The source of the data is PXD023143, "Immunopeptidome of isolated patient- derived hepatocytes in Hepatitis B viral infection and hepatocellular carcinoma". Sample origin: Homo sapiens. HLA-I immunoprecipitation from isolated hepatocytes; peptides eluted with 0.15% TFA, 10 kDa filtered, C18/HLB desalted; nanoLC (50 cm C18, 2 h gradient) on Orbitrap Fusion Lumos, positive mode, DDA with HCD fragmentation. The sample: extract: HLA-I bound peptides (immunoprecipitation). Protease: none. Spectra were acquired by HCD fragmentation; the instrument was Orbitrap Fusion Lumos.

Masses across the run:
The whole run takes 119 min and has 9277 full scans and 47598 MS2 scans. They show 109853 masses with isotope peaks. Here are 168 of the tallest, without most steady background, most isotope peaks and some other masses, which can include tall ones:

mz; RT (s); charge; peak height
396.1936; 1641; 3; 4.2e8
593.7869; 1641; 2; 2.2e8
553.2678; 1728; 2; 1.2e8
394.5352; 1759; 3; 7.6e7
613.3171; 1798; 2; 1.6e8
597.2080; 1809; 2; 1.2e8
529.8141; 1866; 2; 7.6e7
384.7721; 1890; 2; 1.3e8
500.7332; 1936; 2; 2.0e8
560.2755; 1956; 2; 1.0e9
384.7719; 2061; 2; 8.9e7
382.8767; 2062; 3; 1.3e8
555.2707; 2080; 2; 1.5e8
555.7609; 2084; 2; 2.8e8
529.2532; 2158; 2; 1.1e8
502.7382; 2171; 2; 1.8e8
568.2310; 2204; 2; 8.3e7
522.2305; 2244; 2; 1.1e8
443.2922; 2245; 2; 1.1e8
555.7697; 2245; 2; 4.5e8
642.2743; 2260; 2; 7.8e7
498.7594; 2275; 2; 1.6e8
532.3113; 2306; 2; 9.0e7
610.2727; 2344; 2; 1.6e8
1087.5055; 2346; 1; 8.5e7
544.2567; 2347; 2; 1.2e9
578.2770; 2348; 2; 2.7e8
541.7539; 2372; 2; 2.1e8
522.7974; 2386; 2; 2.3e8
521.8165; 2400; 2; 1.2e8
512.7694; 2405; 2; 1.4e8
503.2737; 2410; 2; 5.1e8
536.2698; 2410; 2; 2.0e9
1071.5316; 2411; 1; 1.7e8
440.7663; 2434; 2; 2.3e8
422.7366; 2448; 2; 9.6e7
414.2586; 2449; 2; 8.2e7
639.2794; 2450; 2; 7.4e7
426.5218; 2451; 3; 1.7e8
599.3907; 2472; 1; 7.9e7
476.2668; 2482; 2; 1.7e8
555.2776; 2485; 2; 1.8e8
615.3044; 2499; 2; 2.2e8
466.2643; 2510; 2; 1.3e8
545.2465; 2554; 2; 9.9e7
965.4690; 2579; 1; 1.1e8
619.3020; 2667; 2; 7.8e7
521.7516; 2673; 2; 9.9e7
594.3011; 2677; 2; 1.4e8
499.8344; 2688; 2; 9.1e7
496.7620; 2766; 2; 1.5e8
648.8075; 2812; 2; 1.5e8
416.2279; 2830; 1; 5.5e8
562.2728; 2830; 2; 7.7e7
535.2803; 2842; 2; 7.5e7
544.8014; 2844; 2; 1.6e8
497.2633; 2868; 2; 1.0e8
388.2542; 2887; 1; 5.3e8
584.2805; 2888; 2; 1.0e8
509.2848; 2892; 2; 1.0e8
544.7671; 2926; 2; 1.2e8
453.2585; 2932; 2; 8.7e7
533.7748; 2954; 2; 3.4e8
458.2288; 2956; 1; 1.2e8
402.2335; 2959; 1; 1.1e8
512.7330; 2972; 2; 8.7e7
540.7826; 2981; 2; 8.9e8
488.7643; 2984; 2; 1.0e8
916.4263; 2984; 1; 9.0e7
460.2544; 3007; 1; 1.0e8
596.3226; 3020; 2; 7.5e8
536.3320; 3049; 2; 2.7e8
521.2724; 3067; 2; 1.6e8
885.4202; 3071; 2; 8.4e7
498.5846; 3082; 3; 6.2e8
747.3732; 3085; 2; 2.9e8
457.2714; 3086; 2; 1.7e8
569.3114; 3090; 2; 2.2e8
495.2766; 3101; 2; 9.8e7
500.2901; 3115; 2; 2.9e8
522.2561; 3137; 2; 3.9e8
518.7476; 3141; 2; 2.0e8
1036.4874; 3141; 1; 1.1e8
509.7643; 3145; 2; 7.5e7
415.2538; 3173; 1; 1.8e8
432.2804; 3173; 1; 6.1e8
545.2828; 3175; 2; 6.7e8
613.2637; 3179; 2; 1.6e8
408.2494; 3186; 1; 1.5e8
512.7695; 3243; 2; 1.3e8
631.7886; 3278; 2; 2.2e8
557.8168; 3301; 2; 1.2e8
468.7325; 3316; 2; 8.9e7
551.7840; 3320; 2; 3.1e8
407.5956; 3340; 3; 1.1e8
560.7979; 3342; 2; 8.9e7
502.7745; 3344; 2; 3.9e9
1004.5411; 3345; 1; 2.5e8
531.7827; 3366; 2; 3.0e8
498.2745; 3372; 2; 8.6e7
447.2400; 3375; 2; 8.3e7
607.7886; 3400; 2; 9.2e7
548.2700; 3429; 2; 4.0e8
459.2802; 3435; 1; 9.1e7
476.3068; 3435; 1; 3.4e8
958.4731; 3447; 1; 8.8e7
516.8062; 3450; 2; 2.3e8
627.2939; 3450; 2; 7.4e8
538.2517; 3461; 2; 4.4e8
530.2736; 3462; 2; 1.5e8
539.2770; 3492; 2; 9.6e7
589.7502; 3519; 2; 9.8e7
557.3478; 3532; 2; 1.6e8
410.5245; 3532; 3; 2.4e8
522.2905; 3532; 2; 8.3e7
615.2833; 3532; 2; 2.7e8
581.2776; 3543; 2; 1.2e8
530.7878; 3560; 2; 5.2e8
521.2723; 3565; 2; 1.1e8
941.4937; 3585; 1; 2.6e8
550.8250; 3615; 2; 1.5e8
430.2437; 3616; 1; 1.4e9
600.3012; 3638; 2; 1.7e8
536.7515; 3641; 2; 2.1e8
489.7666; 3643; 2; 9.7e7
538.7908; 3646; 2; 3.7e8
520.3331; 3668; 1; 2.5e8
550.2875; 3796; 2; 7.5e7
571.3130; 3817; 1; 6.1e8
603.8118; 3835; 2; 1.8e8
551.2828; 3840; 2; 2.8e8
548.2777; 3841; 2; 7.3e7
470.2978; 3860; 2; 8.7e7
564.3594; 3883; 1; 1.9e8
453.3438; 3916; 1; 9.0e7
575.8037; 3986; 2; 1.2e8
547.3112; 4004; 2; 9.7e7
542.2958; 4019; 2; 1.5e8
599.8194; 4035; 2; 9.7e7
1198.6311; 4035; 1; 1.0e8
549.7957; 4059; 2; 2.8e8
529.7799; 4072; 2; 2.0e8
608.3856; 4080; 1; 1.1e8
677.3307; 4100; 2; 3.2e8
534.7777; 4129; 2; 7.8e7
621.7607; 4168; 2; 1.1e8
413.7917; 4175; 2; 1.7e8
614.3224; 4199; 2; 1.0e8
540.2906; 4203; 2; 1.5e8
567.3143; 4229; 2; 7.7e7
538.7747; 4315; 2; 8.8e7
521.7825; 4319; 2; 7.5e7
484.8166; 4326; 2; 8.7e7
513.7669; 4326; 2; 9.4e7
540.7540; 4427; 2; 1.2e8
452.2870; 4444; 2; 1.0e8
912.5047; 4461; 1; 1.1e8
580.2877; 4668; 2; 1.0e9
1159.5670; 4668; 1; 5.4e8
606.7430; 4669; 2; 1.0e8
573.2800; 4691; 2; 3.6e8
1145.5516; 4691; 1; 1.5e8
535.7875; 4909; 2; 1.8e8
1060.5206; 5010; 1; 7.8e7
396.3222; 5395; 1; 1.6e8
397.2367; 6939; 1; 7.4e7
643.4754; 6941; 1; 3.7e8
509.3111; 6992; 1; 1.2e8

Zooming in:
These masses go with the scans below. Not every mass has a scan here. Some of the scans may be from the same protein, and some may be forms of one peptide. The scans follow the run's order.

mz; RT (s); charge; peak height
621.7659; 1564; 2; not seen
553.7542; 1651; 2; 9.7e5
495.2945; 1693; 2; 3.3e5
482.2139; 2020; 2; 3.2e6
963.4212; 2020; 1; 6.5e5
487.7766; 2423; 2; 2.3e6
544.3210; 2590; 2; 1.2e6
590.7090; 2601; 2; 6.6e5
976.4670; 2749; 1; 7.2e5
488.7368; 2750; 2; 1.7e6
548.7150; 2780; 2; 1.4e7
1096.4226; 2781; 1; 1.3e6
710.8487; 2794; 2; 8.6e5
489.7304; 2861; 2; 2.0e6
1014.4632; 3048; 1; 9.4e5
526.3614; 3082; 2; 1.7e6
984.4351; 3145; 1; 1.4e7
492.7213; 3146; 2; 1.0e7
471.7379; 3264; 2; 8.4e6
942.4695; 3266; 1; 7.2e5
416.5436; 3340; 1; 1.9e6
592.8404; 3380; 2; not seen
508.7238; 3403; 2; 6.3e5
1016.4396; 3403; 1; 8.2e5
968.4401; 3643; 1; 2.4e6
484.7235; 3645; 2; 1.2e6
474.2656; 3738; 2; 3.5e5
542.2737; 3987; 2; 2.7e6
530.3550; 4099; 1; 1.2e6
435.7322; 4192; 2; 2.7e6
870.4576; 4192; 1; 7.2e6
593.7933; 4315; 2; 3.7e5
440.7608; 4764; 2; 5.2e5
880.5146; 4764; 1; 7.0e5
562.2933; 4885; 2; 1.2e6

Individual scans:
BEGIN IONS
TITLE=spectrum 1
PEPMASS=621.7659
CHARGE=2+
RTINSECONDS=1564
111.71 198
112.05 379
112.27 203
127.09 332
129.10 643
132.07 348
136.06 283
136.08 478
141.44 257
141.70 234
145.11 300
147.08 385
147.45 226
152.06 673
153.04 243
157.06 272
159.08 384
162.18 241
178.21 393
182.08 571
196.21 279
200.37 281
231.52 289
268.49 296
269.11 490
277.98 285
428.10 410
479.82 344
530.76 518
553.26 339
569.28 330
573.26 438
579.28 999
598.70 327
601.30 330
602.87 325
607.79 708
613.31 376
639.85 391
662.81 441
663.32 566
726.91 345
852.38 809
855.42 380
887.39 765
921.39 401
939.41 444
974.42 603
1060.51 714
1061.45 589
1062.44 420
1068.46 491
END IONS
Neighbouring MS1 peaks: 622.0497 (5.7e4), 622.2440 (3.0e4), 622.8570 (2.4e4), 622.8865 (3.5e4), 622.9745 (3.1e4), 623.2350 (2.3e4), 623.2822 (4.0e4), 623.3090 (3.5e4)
Peak labels: 182.08 -> y1; 269.11 -> y2; 852.38 -> y8; 939.41 -> y9; 1068.46 -> y10; 887.39 -> b9; 974.42 -> b10; 1061.45 -> b11; 157.06 -> b2-H2O; 147.08 -> a2; 136.08 -> Imm-Y
Best candidate: SSESPRGADSSY [0.98]
Source protein: Pleckstrin homology domain-containing family A member 6 (PLEKHA6, Q9Y2H5)

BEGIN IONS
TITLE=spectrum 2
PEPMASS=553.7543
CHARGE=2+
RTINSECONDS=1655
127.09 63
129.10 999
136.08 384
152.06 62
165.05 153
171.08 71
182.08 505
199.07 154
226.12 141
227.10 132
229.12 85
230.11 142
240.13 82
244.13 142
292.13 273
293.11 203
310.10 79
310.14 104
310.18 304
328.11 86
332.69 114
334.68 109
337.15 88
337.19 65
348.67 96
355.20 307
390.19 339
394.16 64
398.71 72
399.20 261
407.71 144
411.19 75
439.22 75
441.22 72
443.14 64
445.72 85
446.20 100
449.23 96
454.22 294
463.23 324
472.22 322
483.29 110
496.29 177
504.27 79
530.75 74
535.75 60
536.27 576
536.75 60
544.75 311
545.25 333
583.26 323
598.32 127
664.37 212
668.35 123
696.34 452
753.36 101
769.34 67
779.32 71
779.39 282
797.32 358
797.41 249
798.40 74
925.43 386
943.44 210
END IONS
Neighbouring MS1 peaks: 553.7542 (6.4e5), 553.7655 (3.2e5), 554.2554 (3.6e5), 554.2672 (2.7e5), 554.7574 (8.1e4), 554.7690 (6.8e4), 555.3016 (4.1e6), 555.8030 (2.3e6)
Peak labels: 182.08 -> y1; 310.18 -> y2; 439.22 -> y3; 536.27 -> y4; 664.37 -> y5; 332.69 -> y5^2; 779.39 -> y6; 390.19 -> y6^2; 199.07 -> b2; 328.11 -> b3; 443.14 -> b4; 797.32 -> b7; 925.43 -> b8; 445.72 -> y7-H2O^2; 310.10 -> b3-H2O; 779.32 -> b7-H2O; 171.08 -> a2; 769.34 -> a7; 544.75 -> p-H2O^2; 545.25 -> p-NH3^2; 337.19 -> int KPE-H2O; 355.20 -> int KPE; 483.29 -> int KPEK; 136.08 -> Imm-Y
Best candidate: [-17.0265]-QSEDKPEKY [0.99]
Source protein: Aquaporin-9 (AQP9, O43315)
Likely interfering peptide: SSDRHLTQY, 2+, precursor 553.76. Ions: 310.14 -> y2; 411.19 -> y3; 446.20 -> b4; 583.26 -> b5; 696.34 -> b6

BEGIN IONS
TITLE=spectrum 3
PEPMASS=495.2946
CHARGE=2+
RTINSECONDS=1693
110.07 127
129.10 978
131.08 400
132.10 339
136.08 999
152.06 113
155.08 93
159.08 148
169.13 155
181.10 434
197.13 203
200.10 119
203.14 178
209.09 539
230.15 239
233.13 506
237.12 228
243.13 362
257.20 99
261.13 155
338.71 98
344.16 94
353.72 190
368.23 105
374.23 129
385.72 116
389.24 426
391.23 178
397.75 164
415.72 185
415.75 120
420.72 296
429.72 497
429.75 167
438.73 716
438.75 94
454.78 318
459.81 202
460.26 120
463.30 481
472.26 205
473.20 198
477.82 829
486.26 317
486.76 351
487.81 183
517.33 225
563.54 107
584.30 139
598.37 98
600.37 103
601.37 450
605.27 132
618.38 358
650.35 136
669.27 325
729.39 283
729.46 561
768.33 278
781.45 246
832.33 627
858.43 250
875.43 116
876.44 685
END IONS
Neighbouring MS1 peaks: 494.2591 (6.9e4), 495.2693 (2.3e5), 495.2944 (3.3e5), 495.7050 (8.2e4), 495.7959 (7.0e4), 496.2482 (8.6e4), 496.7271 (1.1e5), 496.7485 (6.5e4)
Peak labels: 132.10 -> y1; 203.14 -> y2; 601.37 -> y6; 729.46 -> y7; 261.13 -> b2; 460.26 -> b4; 429.75 -> b8^2; 197.13 -> b2-CH4SO; 385.72 -> b7-NH3^2; 233.13 -> a2; 463.30 -> p-CH4SO^2
Best candidate: M[+15.9949]LKAKAQAL [0.90]
Source protein: Ragulator complex protein LAMTOR2 (LAMTOR2, Q9Y2Q5)

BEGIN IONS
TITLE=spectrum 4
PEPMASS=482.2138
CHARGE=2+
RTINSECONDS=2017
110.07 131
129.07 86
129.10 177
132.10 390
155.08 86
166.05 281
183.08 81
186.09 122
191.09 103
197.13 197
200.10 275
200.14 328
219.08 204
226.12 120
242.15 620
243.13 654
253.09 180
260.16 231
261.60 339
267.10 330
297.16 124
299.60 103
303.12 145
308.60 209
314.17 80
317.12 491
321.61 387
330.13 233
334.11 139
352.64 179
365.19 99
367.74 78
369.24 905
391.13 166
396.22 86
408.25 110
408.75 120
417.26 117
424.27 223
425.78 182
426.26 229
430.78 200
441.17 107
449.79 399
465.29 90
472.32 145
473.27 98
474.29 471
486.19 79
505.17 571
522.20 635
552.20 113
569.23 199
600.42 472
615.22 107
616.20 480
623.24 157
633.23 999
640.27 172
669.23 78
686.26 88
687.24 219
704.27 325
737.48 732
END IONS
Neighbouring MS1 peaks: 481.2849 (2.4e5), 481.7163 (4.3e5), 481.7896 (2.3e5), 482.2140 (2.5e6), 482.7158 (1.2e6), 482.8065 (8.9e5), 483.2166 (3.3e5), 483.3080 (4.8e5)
Peak labels: 132.10 -> y1; 260.16 -> y2; 219.08 -> b2; 334.11 -> b3; 391.13 -> b4; 505.17 -> b5; 633.23 -> b6; 704.27 -> b7; 242.15 -> y2-H2O; 243.13 -> y2-NH3; 314.17 -> y3-NH3; 155.08 -> b2-CH4SO; 441.17 -> b5-CH4SO; 569.23 -> b6-CH4SO; 615.22 -> b6-H2O; 616.20 -> b6-NH3; 640.27 -> b7-CH4SO; 686.26 -> b7-H2O; 687.24 -> b7-NH3; 191.09 -> a2
Best candidate: M[+15.9949]ADGNQAQL [0.99]
Source protein: Polypyrimidine tract-binding protein 1 (PTBP1, P26599)

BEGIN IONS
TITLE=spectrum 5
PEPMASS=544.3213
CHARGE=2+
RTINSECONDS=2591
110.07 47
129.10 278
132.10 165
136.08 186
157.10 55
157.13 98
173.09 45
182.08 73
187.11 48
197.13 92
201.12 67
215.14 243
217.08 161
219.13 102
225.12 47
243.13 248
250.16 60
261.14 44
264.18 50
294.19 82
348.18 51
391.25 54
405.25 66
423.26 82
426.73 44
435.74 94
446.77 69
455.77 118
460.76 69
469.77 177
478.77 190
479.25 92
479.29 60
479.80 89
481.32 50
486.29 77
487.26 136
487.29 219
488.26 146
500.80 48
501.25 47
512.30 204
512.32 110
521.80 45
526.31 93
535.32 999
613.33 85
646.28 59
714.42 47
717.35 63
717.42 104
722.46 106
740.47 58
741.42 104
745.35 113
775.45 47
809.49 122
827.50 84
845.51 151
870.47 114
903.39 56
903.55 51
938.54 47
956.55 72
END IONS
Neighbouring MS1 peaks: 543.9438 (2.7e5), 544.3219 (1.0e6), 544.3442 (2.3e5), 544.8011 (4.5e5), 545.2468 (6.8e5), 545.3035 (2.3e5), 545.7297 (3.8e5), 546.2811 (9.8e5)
Peak labels: 132.10 -> y1; 261.14 -> y2; 348.18 -> y3; 717.42 -> y6; 845.51 -> y7; 423.26 -> y7^2; 479.80 -> y8^2; 243.13 -> b2; 250.16 -> b4^2; 740.47 -> b6; 827.50 -> b7; 956.55 -> b8; 478.77 -> b8^2; 225.12 -> b2-H2O; 481.32 -> b4-H2O; 722.46 -> b6-H2O; 809.49 -> b7-H2O; 405.25 -> b7-H2O^2; 938.54 -> b8-H2O; 469.77 -> b8-H2O^2; 215.14 -> a2; 535.32 -> p-H2O^2; 201.12 -> int LS; 217.08 -> int SE
Best candidate: ELKKQLSEL [0.99]
Source protein: Uveal autoantigen with coiled-coil domains and ankyrin repeats (UACA, Q9BZF9)

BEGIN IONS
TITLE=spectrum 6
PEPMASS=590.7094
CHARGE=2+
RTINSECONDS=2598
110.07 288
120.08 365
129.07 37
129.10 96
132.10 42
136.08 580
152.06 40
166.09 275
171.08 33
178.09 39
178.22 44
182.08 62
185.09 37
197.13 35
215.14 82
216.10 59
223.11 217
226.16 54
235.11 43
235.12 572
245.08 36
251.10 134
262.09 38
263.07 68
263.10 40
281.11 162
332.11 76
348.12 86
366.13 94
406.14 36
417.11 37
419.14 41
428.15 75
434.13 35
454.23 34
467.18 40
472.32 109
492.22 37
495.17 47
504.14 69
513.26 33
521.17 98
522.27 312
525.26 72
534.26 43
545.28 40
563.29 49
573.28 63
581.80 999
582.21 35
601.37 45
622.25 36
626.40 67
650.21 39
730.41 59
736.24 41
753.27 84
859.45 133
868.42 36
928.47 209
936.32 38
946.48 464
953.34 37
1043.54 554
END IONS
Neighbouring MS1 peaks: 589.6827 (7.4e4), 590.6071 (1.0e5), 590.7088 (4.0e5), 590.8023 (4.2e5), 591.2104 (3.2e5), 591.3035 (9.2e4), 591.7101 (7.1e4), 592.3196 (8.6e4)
Peak labels: 166.09 -> y1; 281.11 -> y2; 428.15 -> y3; 251.10 -> b2; 366.13 -> b3; 495.17 -> b4; 582.21 -> b5; 753.27 -> b7; 263.10 -> y2-H2O; 622.25 -> y6-CH4SO; 953.34 -> y9-CH4SO; 348.12 -> b3-H2O; 736.24 -> b7-NH3; 223.11 -> a2; 467.18 -> a4; 332.11 -> int SDE; 406.14 -> int SGNM[+15.9949]; 419.14 -> int SDES; 434.13 -> int GNM[+15.9949]D; 120.08 -> Imm-F; 136.08 -> Imm-Y
Best candidate: YSDESGNM[+15.9949]DF [0.99]
Source protein: Calpain small subunit 1 (CAPNS1, P04632)
Likely interfering peptide: HPSEEELRAL, 2+, precursor 590.80. Ions: 132.10 -> y1; 235.12 -> b2; 472.32 -> y4; 601.37 -> y5; 730.41 -> y6; 859.45 -> y7; 946.48 -> y8; 1043.54 -> y9

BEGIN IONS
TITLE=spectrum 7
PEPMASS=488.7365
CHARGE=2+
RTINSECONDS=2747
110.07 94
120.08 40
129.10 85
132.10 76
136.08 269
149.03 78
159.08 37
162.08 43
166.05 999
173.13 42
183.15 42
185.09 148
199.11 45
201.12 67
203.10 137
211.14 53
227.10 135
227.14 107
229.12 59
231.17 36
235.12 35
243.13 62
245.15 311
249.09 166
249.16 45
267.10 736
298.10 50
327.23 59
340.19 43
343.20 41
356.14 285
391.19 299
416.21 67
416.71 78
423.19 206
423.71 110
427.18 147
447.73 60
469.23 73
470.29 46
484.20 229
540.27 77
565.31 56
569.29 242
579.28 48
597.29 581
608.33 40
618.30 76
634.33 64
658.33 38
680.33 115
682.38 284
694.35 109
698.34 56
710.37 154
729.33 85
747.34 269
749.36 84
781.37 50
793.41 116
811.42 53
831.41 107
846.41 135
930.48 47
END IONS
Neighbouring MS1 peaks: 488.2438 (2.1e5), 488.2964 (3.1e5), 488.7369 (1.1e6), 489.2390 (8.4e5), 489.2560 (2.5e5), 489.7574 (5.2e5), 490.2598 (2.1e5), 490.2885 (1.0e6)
Peak labels: 166.05 -> y1; 267.10 -> y2; 211.14 -> b2; 340.19 -> b3; 469.23 -> b4; 540.27 -> b5; 597.29 -> b6; 710.37 -> b7; 811.42 -> b8; 203.10 -> y2-CH4SO; 249.09 -> y2-H2O; 579.28 -> b6-H2O; 793.41 -> b8-H2O; 183.15 -> a2; 569.29 -> a6; 682.38 -> a7; 343.20 -> int AGIT; 356.14 -> int PEE; 427.18 -> int PEEA; 484.20 -> int PEEAG
Best candidate: IPEEAGITM[+15.9949] [0.99]
Source protein: AMP deaminase 2 (AMPD2, Q01433)

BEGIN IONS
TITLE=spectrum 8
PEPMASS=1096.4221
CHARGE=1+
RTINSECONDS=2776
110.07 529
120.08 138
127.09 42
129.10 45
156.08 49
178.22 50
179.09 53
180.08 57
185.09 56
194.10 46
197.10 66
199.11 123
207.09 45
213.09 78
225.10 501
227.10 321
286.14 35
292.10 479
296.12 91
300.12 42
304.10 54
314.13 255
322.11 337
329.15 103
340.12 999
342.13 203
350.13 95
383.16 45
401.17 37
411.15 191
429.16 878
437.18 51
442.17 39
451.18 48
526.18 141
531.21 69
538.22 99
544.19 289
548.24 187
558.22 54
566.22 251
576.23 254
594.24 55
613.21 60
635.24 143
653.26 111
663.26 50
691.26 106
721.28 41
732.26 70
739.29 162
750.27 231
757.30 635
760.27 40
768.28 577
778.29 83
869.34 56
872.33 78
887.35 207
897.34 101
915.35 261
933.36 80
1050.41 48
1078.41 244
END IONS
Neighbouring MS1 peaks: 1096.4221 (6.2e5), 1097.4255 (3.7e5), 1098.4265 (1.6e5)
Peak labels: 329.15 -> y2; 531.21 -> y4; 757.30 -> y6; 872.33 -> y7; 225.10 -> b2; 340.12 -> b3; 437.18 -> b4; 566.22 -> b5; 653.26 -> b6; 768.28 -> b7; 915.35 -> b8; 739.29 -> y6-H2O; 635.24 -> b6-H2O; 750.27 -> b7-H2O; 897.34 -> b8-H2O; 197.10 -> a2; 538.22 -> a5; 887.35 -> a8; 1078.41 -> p-H2O; 185.09 -> int DP-CO; 199.11 -> int PE-CO; 213.09 -> int DP; 227.10 -> int PE; 296.12 -> int PES-H2O; 300.12 -> int SDP; 314.13 -> int PES; 342.13 -> int DPE; 350.13 -> int SDF; 429.16 -> int SDPE; 576.23 -> int PESDF; 110.07 -> Imm-H; 120.08 -> Imm-F
Best candidate: HSDPESDFY [0.99]
Source protein: STAGA complex 65 subunit gamma (SUPT7L, O94864)

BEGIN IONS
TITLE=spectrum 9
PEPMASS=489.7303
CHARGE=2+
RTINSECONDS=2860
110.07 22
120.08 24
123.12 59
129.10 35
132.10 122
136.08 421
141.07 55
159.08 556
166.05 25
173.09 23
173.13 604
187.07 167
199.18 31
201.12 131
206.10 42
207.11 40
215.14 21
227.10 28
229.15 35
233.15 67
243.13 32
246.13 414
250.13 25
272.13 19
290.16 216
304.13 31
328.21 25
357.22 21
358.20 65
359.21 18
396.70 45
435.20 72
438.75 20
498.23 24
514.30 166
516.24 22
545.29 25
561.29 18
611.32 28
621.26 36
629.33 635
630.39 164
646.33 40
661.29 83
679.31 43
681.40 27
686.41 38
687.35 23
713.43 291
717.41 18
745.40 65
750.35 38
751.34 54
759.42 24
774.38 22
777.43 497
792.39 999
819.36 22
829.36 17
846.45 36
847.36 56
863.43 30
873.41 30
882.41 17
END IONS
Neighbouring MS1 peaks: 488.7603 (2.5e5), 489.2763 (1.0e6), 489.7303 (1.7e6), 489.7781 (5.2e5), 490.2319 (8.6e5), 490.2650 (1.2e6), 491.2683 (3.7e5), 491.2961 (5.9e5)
Peak labels: 132.10 -> y1; 358.20 -> y3; 514.30 -> y4; 629.33 -> y5; 792.39 -> y6; 396.70 -> y6^2; 863.43 -> y7; 187.07 -> b2; 621.26 -> b5; 847.36 -> b7; 243.13 -> y2-H2O; 611.32 -> y5-H2O; 774.38 -> y6-H2O; 159.08 -> a2; 819.36 -> a7; 227.10 -> int PE; 272.13 -> int DR; 435.20 -> int YDR; 498.23 -> int DRPE; 136.08 -> Imm-Y
Best candidate: DAYDRPEL [0.99]
Source protein: Protein transport protein Sec24C (SEC24C, P53992)

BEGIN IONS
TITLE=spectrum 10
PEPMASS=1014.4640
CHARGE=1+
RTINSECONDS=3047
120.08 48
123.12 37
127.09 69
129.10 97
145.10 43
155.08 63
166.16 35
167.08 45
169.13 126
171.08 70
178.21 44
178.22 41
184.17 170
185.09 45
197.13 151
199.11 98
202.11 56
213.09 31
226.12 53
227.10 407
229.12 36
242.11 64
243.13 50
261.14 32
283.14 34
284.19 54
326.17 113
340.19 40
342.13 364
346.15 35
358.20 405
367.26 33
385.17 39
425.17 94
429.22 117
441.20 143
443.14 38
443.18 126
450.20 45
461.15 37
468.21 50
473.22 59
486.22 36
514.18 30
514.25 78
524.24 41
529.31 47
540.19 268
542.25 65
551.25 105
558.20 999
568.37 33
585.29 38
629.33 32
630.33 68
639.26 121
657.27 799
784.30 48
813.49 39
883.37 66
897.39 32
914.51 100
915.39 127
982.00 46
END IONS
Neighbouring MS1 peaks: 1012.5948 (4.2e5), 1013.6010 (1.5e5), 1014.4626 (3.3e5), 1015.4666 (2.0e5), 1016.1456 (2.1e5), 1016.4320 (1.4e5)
Peak labels: 261.14 -> y2; 358.20 -> y3; 473.22 -> y4; 915.39 -> y8; 197.13 -> b2; 326.17 -> b3; 441.20 -> b4; 542.25 -> b5; 657.27 -> b6; 883.37 -> b8; 243.13 -> y2-H2O; 340.19 -> y3-H2O; 524.24 -> b5-H2O; 639.26 -> b6-H2O; 169.13 -> a2; 514.25 -> a5; 342.13 -> int PED; 443.18 -> int PEDT; 461.15 -> int EDTD; 558.20 -> int PEDTD
Best candidate: VPEDTDPEL [0.99]
Source protein: Bromo adjacent homology domain-containing 1 protein (BAHD1, Q8TBE0)

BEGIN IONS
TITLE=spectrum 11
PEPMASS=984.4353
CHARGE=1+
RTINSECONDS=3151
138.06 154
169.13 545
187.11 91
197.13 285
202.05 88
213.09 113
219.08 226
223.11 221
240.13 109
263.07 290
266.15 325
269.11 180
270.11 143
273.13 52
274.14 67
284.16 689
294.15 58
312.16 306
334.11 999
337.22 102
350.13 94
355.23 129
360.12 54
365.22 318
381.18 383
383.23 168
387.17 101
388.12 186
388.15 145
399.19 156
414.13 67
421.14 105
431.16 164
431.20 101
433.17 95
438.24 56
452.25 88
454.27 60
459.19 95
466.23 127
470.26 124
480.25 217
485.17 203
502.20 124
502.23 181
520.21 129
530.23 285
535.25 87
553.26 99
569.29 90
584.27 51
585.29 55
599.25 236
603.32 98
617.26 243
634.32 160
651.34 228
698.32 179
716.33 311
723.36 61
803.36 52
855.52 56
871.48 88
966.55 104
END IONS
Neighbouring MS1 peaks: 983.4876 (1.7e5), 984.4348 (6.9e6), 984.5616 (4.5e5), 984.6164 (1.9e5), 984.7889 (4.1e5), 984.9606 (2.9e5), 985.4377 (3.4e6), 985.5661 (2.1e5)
Peak labels: 269.11 -> y2; 651.34 -> y6; 219.08 -> b2; 334.11 -> b3; 431.16 -> b4; 530.23 -> b5; 617.26 -> b6; 716.33 -> b7; 803.36 -> b8; 270.11 -> b3-CH4SO; 466.23 -> b5-CH4SO; 553.26 -> b6-CH4SO; 599.25 -> b6-H2O; 698.32 -> b7-H2O; 502.23 -> a5; 266.15 -> int PVS-H2O; 274.14 -> int SVS; 284.16 -> int PVS; 312.16 -> int DPV; 360.12 -> int M[+15.9949]DP; 383.23 -> int PVSV; 399.19 -> int DPVS; 459.19 -> int M[+15.9949]DPV; 470.26 -> int PVSVS
Best candidate: AM[+15.9949]DPVSVSY [0.99]
Source protein: Krueppel-like factor 3 (KLF3, P57682)

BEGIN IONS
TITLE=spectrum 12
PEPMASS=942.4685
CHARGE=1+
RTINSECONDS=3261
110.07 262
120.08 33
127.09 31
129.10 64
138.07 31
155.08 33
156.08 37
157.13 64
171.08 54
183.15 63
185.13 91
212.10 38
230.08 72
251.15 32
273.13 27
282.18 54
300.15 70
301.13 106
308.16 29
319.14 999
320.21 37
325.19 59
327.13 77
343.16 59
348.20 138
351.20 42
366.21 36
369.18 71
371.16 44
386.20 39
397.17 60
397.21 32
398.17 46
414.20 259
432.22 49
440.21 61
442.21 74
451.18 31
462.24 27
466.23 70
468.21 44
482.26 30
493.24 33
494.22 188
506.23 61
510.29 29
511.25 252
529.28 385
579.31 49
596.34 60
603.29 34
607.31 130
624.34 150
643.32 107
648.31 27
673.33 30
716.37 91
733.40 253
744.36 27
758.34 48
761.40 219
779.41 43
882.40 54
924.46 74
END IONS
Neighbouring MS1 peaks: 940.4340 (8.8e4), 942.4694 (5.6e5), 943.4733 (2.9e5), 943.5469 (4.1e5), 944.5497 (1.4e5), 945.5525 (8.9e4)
Peak labels: 319.14 -> y2; 432.22 -> y3; 529.28 -> y4; 643.32 -> y5; 758.34 -> y6; 185.13 -> b2; 300.15 -> b3; 414.20 -> b4; 511.25 -> b5; 624.34 -> b6; 761.40 -> b7; 301.13 -> y2-H2O; 397.17 -> b4-NH3; 493.24 -> b5-H2O; 494.22 -> b5-NH3; 607.31 -> b6-NH3; 744.36 -> b7-NH3; 157.13 -> a2; 386.20 -> a4; 596.34 -> a6; 733.40 -> a7; 924.46 -> p-H2O; 212.10 -> int NP; 230.08 -> int DN; 251.15 -> int LH; 325.19 -> int NPL; 327.13 -> int DNP; 343.16 -> int IDN; 348.20 -> int PLH; 440.21 -> int IDNP; 462.24 -> int NPLH; 110.07 -> Imm-H
Best candidate: AIDNPLHY [0.99]
Source protein: CCR4-NOT transcription complex subunit 1 (CNOT1, A5YKK6)

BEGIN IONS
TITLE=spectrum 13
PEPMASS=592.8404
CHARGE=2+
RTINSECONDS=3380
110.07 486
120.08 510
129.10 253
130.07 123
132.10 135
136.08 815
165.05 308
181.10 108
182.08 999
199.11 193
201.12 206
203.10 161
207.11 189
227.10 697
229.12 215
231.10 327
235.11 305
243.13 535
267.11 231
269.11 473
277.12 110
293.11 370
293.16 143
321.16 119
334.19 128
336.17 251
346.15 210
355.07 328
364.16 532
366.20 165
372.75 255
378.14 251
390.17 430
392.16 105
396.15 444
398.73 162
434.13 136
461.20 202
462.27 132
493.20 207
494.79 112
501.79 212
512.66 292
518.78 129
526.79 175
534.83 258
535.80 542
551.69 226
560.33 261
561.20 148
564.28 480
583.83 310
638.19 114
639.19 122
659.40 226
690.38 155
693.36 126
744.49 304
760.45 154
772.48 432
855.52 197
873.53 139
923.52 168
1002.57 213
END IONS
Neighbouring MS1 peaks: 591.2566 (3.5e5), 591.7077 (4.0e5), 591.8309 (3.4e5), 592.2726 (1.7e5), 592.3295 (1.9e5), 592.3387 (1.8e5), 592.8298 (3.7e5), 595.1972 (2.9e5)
Peak labels: no assignments
Best candidate: not identified

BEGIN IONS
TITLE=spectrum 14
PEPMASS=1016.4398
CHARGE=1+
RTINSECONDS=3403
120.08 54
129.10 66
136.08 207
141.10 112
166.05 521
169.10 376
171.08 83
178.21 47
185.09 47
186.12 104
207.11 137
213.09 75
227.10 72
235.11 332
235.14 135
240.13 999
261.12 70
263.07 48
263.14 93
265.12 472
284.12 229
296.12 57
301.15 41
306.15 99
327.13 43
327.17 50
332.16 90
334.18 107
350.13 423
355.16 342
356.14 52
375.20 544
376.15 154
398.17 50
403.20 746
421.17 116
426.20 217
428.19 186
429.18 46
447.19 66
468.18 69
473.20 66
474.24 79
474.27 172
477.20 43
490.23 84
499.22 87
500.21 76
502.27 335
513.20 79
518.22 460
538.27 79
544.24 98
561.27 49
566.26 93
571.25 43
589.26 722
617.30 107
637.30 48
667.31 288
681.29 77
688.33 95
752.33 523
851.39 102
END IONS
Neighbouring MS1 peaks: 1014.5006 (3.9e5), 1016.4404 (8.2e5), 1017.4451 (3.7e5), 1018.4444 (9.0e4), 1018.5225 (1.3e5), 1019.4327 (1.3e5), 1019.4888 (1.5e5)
Peak labels: 166.05 -> y1; 265.12 -> y2; 428.19 -> y3; 499.22 -> y4; 667.31 -> y6; 235.11 -> b2; 350.13 -> b3; 447.19 -> b4; 518.22 -> b5; 589.26 -> b6; 752.33 -> b7; 851.39 -> b8; 429.18 -> b4-H2O; 500.21 -> b5-H2O; 571.25 -> b6-H2O; 207.11 -> a2; 490.23 -> a5; 561.27 -> a6; 141.10 -> int PA-CO; 169.10 -> int PA; 185.09 -> int DP-CO; 213.09 -> int DP; 235.14 -> int YV-CO; 240.13 -> int PAA; 263.14 -> int YV; 284.12 -> int ADP; 306.15 -> int AAY; 334.18 -> int AYV; 355.16 -> int ADPA; 403.20 -> int PAAY; 502.27 -> int PAAYV; 136.08 -> Imm-Y
Best candidate: YADPAAYVM[+15.9949] [0.99]
Source protein: Pleckstrin homology domain-containing family A member 6 (PLEKHA6, Q9Y2H5)

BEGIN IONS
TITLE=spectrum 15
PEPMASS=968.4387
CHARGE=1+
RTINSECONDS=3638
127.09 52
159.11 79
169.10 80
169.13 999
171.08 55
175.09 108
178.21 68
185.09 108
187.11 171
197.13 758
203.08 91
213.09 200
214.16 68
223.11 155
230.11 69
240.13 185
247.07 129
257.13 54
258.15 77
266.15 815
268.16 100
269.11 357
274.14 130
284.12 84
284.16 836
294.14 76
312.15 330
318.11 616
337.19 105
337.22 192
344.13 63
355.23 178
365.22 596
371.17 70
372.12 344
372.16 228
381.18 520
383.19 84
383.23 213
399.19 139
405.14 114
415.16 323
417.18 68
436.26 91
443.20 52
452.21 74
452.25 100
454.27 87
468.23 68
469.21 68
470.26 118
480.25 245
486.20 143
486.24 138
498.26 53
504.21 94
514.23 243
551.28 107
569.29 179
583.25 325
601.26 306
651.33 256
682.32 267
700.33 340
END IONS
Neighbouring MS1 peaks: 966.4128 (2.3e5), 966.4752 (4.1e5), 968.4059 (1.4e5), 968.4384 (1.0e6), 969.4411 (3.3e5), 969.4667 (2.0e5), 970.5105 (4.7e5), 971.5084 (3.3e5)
Relative to scan 11, this peptide measures about 16.00 Da lighter. Shared peaks include that scan's y2 and y6. Moved by the same mass: scan 11's b2 to 203.08, b3 to 318.11, b4 to 415.16, b5 to 514.23, b6 to 601.26.
Peak labels: 269.11 -> y2; 651.33 -> y6; 203.08 -> b2; 318.11 -> b3; 415.16 -> b4; 514.23 -> b5; 601.26 -> b6; 700.33 -> b7; 583.25 -> b6-H2O; 682.32 -> b7-H2O; 175.09 -> a2; 486.24 -> a5; 266.15 -> int PVS-H2O; 274.14 -> int SVS; 284.16 -> int PVS; 312.15 -> int DPV; 344.13 -> int MDP; 383.23 -> int PVSV; 399.19 -> int DPVS; 443.20 -> int MDPV; 470.26 -> int PVSVS
Best candidate: AMDPVSVSY [0.99]
Source protein: Krueppel-like factor 3 (KLF3, P57682)

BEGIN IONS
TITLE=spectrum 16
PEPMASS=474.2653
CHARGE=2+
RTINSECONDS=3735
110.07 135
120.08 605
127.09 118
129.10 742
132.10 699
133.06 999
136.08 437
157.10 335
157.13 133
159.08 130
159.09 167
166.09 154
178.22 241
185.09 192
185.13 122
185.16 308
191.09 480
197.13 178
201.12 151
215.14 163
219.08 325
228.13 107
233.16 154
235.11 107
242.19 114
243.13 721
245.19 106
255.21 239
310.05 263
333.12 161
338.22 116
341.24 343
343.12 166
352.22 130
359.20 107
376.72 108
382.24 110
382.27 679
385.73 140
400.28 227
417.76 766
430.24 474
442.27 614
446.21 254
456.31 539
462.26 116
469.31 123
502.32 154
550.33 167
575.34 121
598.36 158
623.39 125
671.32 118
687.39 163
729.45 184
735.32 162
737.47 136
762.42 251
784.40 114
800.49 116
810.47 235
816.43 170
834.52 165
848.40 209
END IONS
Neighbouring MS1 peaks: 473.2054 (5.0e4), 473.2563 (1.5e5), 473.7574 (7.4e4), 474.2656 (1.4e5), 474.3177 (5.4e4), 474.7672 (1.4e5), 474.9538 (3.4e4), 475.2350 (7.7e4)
Peak labels: 132.10 -> y1; 502.32 -> y4; 729.45 -> y6; 800.49 -> y7; 219.08 -> b2; 333.12 -> b3; 446.21 -> b4; 687.39 -> b6; 816.43 -> b7; 243.13 -> y2-H2O; 623.39 -> b6-CH4SO; 191.09 -> a2; 442.27 -> p-CH4SO^2; 469.31 -> int NLKI
Best candidate: M[+15.9949]ANLKIEL [0.99]
Source protein: Protein WWC2 (WWC2, Q6AWC2)

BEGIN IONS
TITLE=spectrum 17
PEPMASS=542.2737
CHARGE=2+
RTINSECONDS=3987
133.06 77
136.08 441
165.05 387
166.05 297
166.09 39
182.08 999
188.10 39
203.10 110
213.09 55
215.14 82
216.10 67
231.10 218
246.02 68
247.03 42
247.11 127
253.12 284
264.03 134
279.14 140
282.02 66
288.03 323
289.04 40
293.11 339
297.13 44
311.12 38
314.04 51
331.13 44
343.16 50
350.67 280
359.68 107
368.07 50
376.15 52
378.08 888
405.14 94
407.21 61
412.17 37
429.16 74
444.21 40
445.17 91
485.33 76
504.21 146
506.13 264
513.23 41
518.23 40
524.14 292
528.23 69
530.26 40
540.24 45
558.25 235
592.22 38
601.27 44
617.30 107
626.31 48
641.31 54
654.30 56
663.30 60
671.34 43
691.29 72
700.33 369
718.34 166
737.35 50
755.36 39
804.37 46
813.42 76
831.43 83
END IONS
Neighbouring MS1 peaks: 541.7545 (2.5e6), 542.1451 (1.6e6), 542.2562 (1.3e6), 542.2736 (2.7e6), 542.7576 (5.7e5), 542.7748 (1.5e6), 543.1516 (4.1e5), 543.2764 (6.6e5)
Peak labels: 182.08 -> y1; 253.12 -> y2; 247.11 -> b2; 376.15 -> b3; 504.21 -> b4; 617.30 -> b5; 718.34 -> b6; 831.43 -> b7; 700.33 -> b6-H2O; 813.42 -> b7-H2O; 405.14 -> int M[+15.9949]EQ; 518.23 -> int M[+15.9949]EQI; 136.08 -> Imm-Y
Best candidate: VM[+15.9949]EQITLAY [0.99]
Source protein: Zinc transporter ZIP1 (SLC39A1, Q9NY26)

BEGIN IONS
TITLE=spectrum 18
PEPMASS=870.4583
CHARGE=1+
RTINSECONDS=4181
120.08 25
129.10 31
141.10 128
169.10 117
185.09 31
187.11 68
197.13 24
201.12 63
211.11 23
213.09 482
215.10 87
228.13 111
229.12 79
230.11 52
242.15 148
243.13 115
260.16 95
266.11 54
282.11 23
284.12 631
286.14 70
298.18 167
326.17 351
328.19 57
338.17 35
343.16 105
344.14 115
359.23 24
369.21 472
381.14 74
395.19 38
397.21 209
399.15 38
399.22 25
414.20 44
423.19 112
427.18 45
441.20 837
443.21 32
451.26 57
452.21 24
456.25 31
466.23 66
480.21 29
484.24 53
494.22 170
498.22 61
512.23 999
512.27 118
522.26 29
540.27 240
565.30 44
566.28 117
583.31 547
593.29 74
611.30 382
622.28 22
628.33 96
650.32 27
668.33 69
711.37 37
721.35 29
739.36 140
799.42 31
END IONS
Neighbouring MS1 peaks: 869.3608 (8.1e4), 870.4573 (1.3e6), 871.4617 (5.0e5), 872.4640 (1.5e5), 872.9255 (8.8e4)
Peak labels: 260.16 -> y2; 359.23 -> y3; 799.42 -> y7; 169.10 -> b2; 284.12 -> b3; 397.21 -> b4; 512.23 -> b5; 611.30 -> b6; 739.36 -> b7; 242.15 -> y2-H2O; 456.25 -> y4-H2O; 494.22 -> b5-H2O; 593.29 -> b6-H2O; 721.35 -> b7-H2O; 141.10 -> a2; 369.21 -> a4; 484.24 -> a5; 583.31 -> a6; 711.37 -> a7; 326.17 -> int PDI; 328.19 -> int IDV; 343.16 -> int DVQ; 344.14 -> int DID; 441.20 -> int PDID; 443.21 -> int DIDV; 540.27 -> int PDIDV; 668.33 -> int PDIDVQ
Best candidate: APDIDVQL [0.99]
Source protein: Ribosome biogenesis protein NOP53 (NOP53, Q9NZM5)

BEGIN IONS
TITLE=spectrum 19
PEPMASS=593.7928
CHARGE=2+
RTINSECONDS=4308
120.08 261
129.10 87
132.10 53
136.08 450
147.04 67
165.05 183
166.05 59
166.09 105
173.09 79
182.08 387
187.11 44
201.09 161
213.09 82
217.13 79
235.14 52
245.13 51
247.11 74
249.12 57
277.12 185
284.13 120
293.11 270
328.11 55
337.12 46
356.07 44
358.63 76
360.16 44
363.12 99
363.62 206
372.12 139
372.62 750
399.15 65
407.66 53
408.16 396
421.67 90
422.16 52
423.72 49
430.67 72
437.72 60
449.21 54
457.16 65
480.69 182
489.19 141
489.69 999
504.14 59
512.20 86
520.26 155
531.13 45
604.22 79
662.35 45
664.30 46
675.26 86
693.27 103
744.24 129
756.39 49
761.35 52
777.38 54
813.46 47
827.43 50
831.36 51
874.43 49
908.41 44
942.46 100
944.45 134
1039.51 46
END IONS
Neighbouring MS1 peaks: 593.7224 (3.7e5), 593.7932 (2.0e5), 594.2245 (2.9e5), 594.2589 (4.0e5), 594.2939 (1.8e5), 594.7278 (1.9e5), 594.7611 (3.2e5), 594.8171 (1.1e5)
Peak labels: 166.09 -> y1; 756.39 -> y6; 827.43 -> y7; 942.46 -> y8; 1039.51 -> y9; 520.26 -> y9^2; 245.13 -> b2; 360.16 -> b3; 908.41 -> b8; 217.13 -> a2; 120.08 -> Imm-F; 136.08 -> Imm-Y
Best candidate: FPDAYGKELF [0.99]
Source protein: Transmembrane protein 256 (TMEM256, Q8N2U0)

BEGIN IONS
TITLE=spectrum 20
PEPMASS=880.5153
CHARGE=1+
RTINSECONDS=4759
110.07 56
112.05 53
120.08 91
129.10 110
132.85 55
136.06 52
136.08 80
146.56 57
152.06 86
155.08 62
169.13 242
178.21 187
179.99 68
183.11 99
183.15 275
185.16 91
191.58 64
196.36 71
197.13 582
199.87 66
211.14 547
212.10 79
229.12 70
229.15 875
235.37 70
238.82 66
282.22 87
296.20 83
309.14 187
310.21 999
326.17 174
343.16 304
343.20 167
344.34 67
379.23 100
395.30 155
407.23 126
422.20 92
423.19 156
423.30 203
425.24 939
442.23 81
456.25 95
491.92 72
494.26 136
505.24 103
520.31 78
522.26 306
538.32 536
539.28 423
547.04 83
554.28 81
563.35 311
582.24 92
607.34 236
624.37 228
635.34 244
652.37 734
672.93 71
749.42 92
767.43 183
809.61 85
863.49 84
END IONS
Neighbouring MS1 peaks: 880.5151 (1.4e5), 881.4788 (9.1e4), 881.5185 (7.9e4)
Peak labels: 229.15 -> y2; 343.20 -> y3; 767.43 -> y7; 211.14 -> b2; 310.21 -> b3; 423.30 -> b4; 538.32 -> b5; 652.37 -> b6; 749.42 -> b7; 554.28 -> y5-NH3; 520.31 -> b5-H2O; 635.34 -> b6-NH3; 183.15 -> a2; 282.22 -> a3; 395.30 -> a4; 624.37 -> a6; 863.49 -> p-NH3; 169.13 -> int PV-CO; 197.13 -> int PV; 212.10 -> int NP; 229.12 -> int LD; 343.16 -> int LDN; 425.24 -> int PVLD; 442.23 -> int VLDN; 539.28 -> int PVLDN
Best candidate: LPVLDNPL [0.99]
Source protein: Protein transport protein Sec24C (SEC24C, P53992)

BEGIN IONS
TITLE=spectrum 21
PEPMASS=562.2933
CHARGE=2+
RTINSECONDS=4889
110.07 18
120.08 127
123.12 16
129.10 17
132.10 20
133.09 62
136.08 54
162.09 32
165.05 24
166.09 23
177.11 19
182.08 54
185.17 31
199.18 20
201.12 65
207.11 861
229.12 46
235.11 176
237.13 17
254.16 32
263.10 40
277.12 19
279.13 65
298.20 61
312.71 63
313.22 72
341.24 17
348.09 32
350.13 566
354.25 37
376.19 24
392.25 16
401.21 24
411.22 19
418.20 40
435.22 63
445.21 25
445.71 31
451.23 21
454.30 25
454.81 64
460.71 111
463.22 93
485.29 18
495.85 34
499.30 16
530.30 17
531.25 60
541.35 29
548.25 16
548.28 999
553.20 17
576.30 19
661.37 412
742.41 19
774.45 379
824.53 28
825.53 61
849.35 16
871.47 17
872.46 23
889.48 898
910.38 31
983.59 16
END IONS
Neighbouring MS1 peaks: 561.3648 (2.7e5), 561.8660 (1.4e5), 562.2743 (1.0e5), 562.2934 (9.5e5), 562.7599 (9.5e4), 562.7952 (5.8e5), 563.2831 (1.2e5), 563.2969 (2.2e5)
Peak labels: 166.09 -> y1; 451.23 -> y3; 548.28 -> y4; 661.37 -> y5; 774.45 -> y6; 889.48 -> y7; 235.11 -> b2; 350.13 -> b3; 463.22 -> b4; 576.30 -> b5; 277.12 -> y2-H2O; 531.25 -> y4-NH3; 871.47 -> y7-H2O; 872.46 -> y7-NH3; 445.21 -> b4-H2O; 207.11 -> a2; 435.22 -> a4; 201.12 -> int DL-CO; 229.12 -> int DL; 254.16 -> int PR; 263.10 -> int FD; 376.19 -> int FDL; 120.08 -> Imm-F
Best candidate: SFDLLPREF [0.99]
Source protein: STAGA complex 65 subunit gamma (SUPT7L, O94864)

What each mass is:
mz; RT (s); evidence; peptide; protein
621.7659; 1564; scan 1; SSESPRGADSSY; PLEKHA6
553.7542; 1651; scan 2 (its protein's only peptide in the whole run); [-17.0265]-QSEDKPEKY; AQP9 (rests on one peptide)
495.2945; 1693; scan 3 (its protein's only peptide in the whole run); M[+15.9949]LKAKAQAL; LAMTOR2 (rests on one peptide)
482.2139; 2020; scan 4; M[+15.9949]ADGNQAQL; PTBP1
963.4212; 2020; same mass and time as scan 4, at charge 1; M[+15.9949]ADGNQAQL; PTBP1
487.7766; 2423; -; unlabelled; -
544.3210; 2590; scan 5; ELKKQLSEL; UACA
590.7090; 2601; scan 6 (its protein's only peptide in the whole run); YSDESGNM[+15.9949]DF; CAPNS1 (rests on one peptide)
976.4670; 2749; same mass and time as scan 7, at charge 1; IPEEAGITM[+15.9949]; AMPD2
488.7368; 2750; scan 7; IPEEAGITM[+15.9949]; AMPD2
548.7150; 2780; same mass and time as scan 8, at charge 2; HSDPESDFY; SUPT7L
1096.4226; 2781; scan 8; HSDPESDFY; SUPT7L
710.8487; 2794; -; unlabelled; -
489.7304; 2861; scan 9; DAYDRPEL; SEC24C
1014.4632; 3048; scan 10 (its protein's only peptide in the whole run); VPEDTDPEL; BAHD1 (rests on one peptide)
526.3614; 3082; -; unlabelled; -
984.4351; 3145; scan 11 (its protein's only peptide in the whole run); AM[+15.9949]DPVSVSY; KLF3 (rests on one peptide)
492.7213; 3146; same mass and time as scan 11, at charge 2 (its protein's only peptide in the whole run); AM[+15.9949]DPVSVSY; KLF3 (rests on one peptide)
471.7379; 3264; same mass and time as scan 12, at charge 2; AIDNPLHY; CNOT1
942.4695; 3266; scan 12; AIDNPLHY; CNOT1
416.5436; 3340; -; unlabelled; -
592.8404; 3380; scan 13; unlabelled; -
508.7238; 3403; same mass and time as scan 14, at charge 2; YADPAAYVM[+15.9949]; PLEKHA6
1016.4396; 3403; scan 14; YADPAAYVM[+15.9949]; PLEKHA6
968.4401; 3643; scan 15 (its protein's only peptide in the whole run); AMDPVSVSY; KLF3 (rests on one peptide)
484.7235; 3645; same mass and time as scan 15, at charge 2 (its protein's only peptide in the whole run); AMDPVSVSY; KLF3 (rests on one peptide)
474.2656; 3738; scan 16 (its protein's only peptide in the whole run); M[+15.9949]ANLKIEL; WWC2 (rests on one peptide)
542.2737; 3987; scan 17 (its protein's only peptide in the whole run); VM[+15.9949]EQITLAY; SLC39A1 (rests on one peptide)
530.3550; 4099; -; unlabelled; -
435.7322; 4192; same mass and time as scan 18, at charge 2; APDIDVQL; NOP53
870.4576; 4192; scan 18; APDIDVQL; NOP53
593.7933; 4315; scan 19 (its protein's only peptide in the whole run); FPDAYGKELF; TMEM256 (rests on one peptide)
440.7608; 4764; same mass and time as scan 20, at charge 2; LPVLDNPL; SEC24C
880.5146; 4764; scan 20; LPVLDNPL; SEC24C
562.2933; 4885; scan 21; SFDLLPREF; SUPT7L

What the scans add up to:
- Scans 1 and 14: 2 peptides of Pleckstrin homology domain-containing family A member 6 (PLEKHA6, Q9Y2H5). These scans cover residues 492-500 and 1033-1044 of its 1048 residues.
- Scans 8 and 21: 2 peptides of STAGA complex 65 subunit gamma (SUPT7L, O94864). These scans cover residues 21-29 and 131-139 of its 414 residues.
- Scans 9 and 20: 2 peptides of Protein transport protein Sec24C (SEC24C, P53992). These scans cover residues 472-479 and 1021-1028 of its 1094 residues.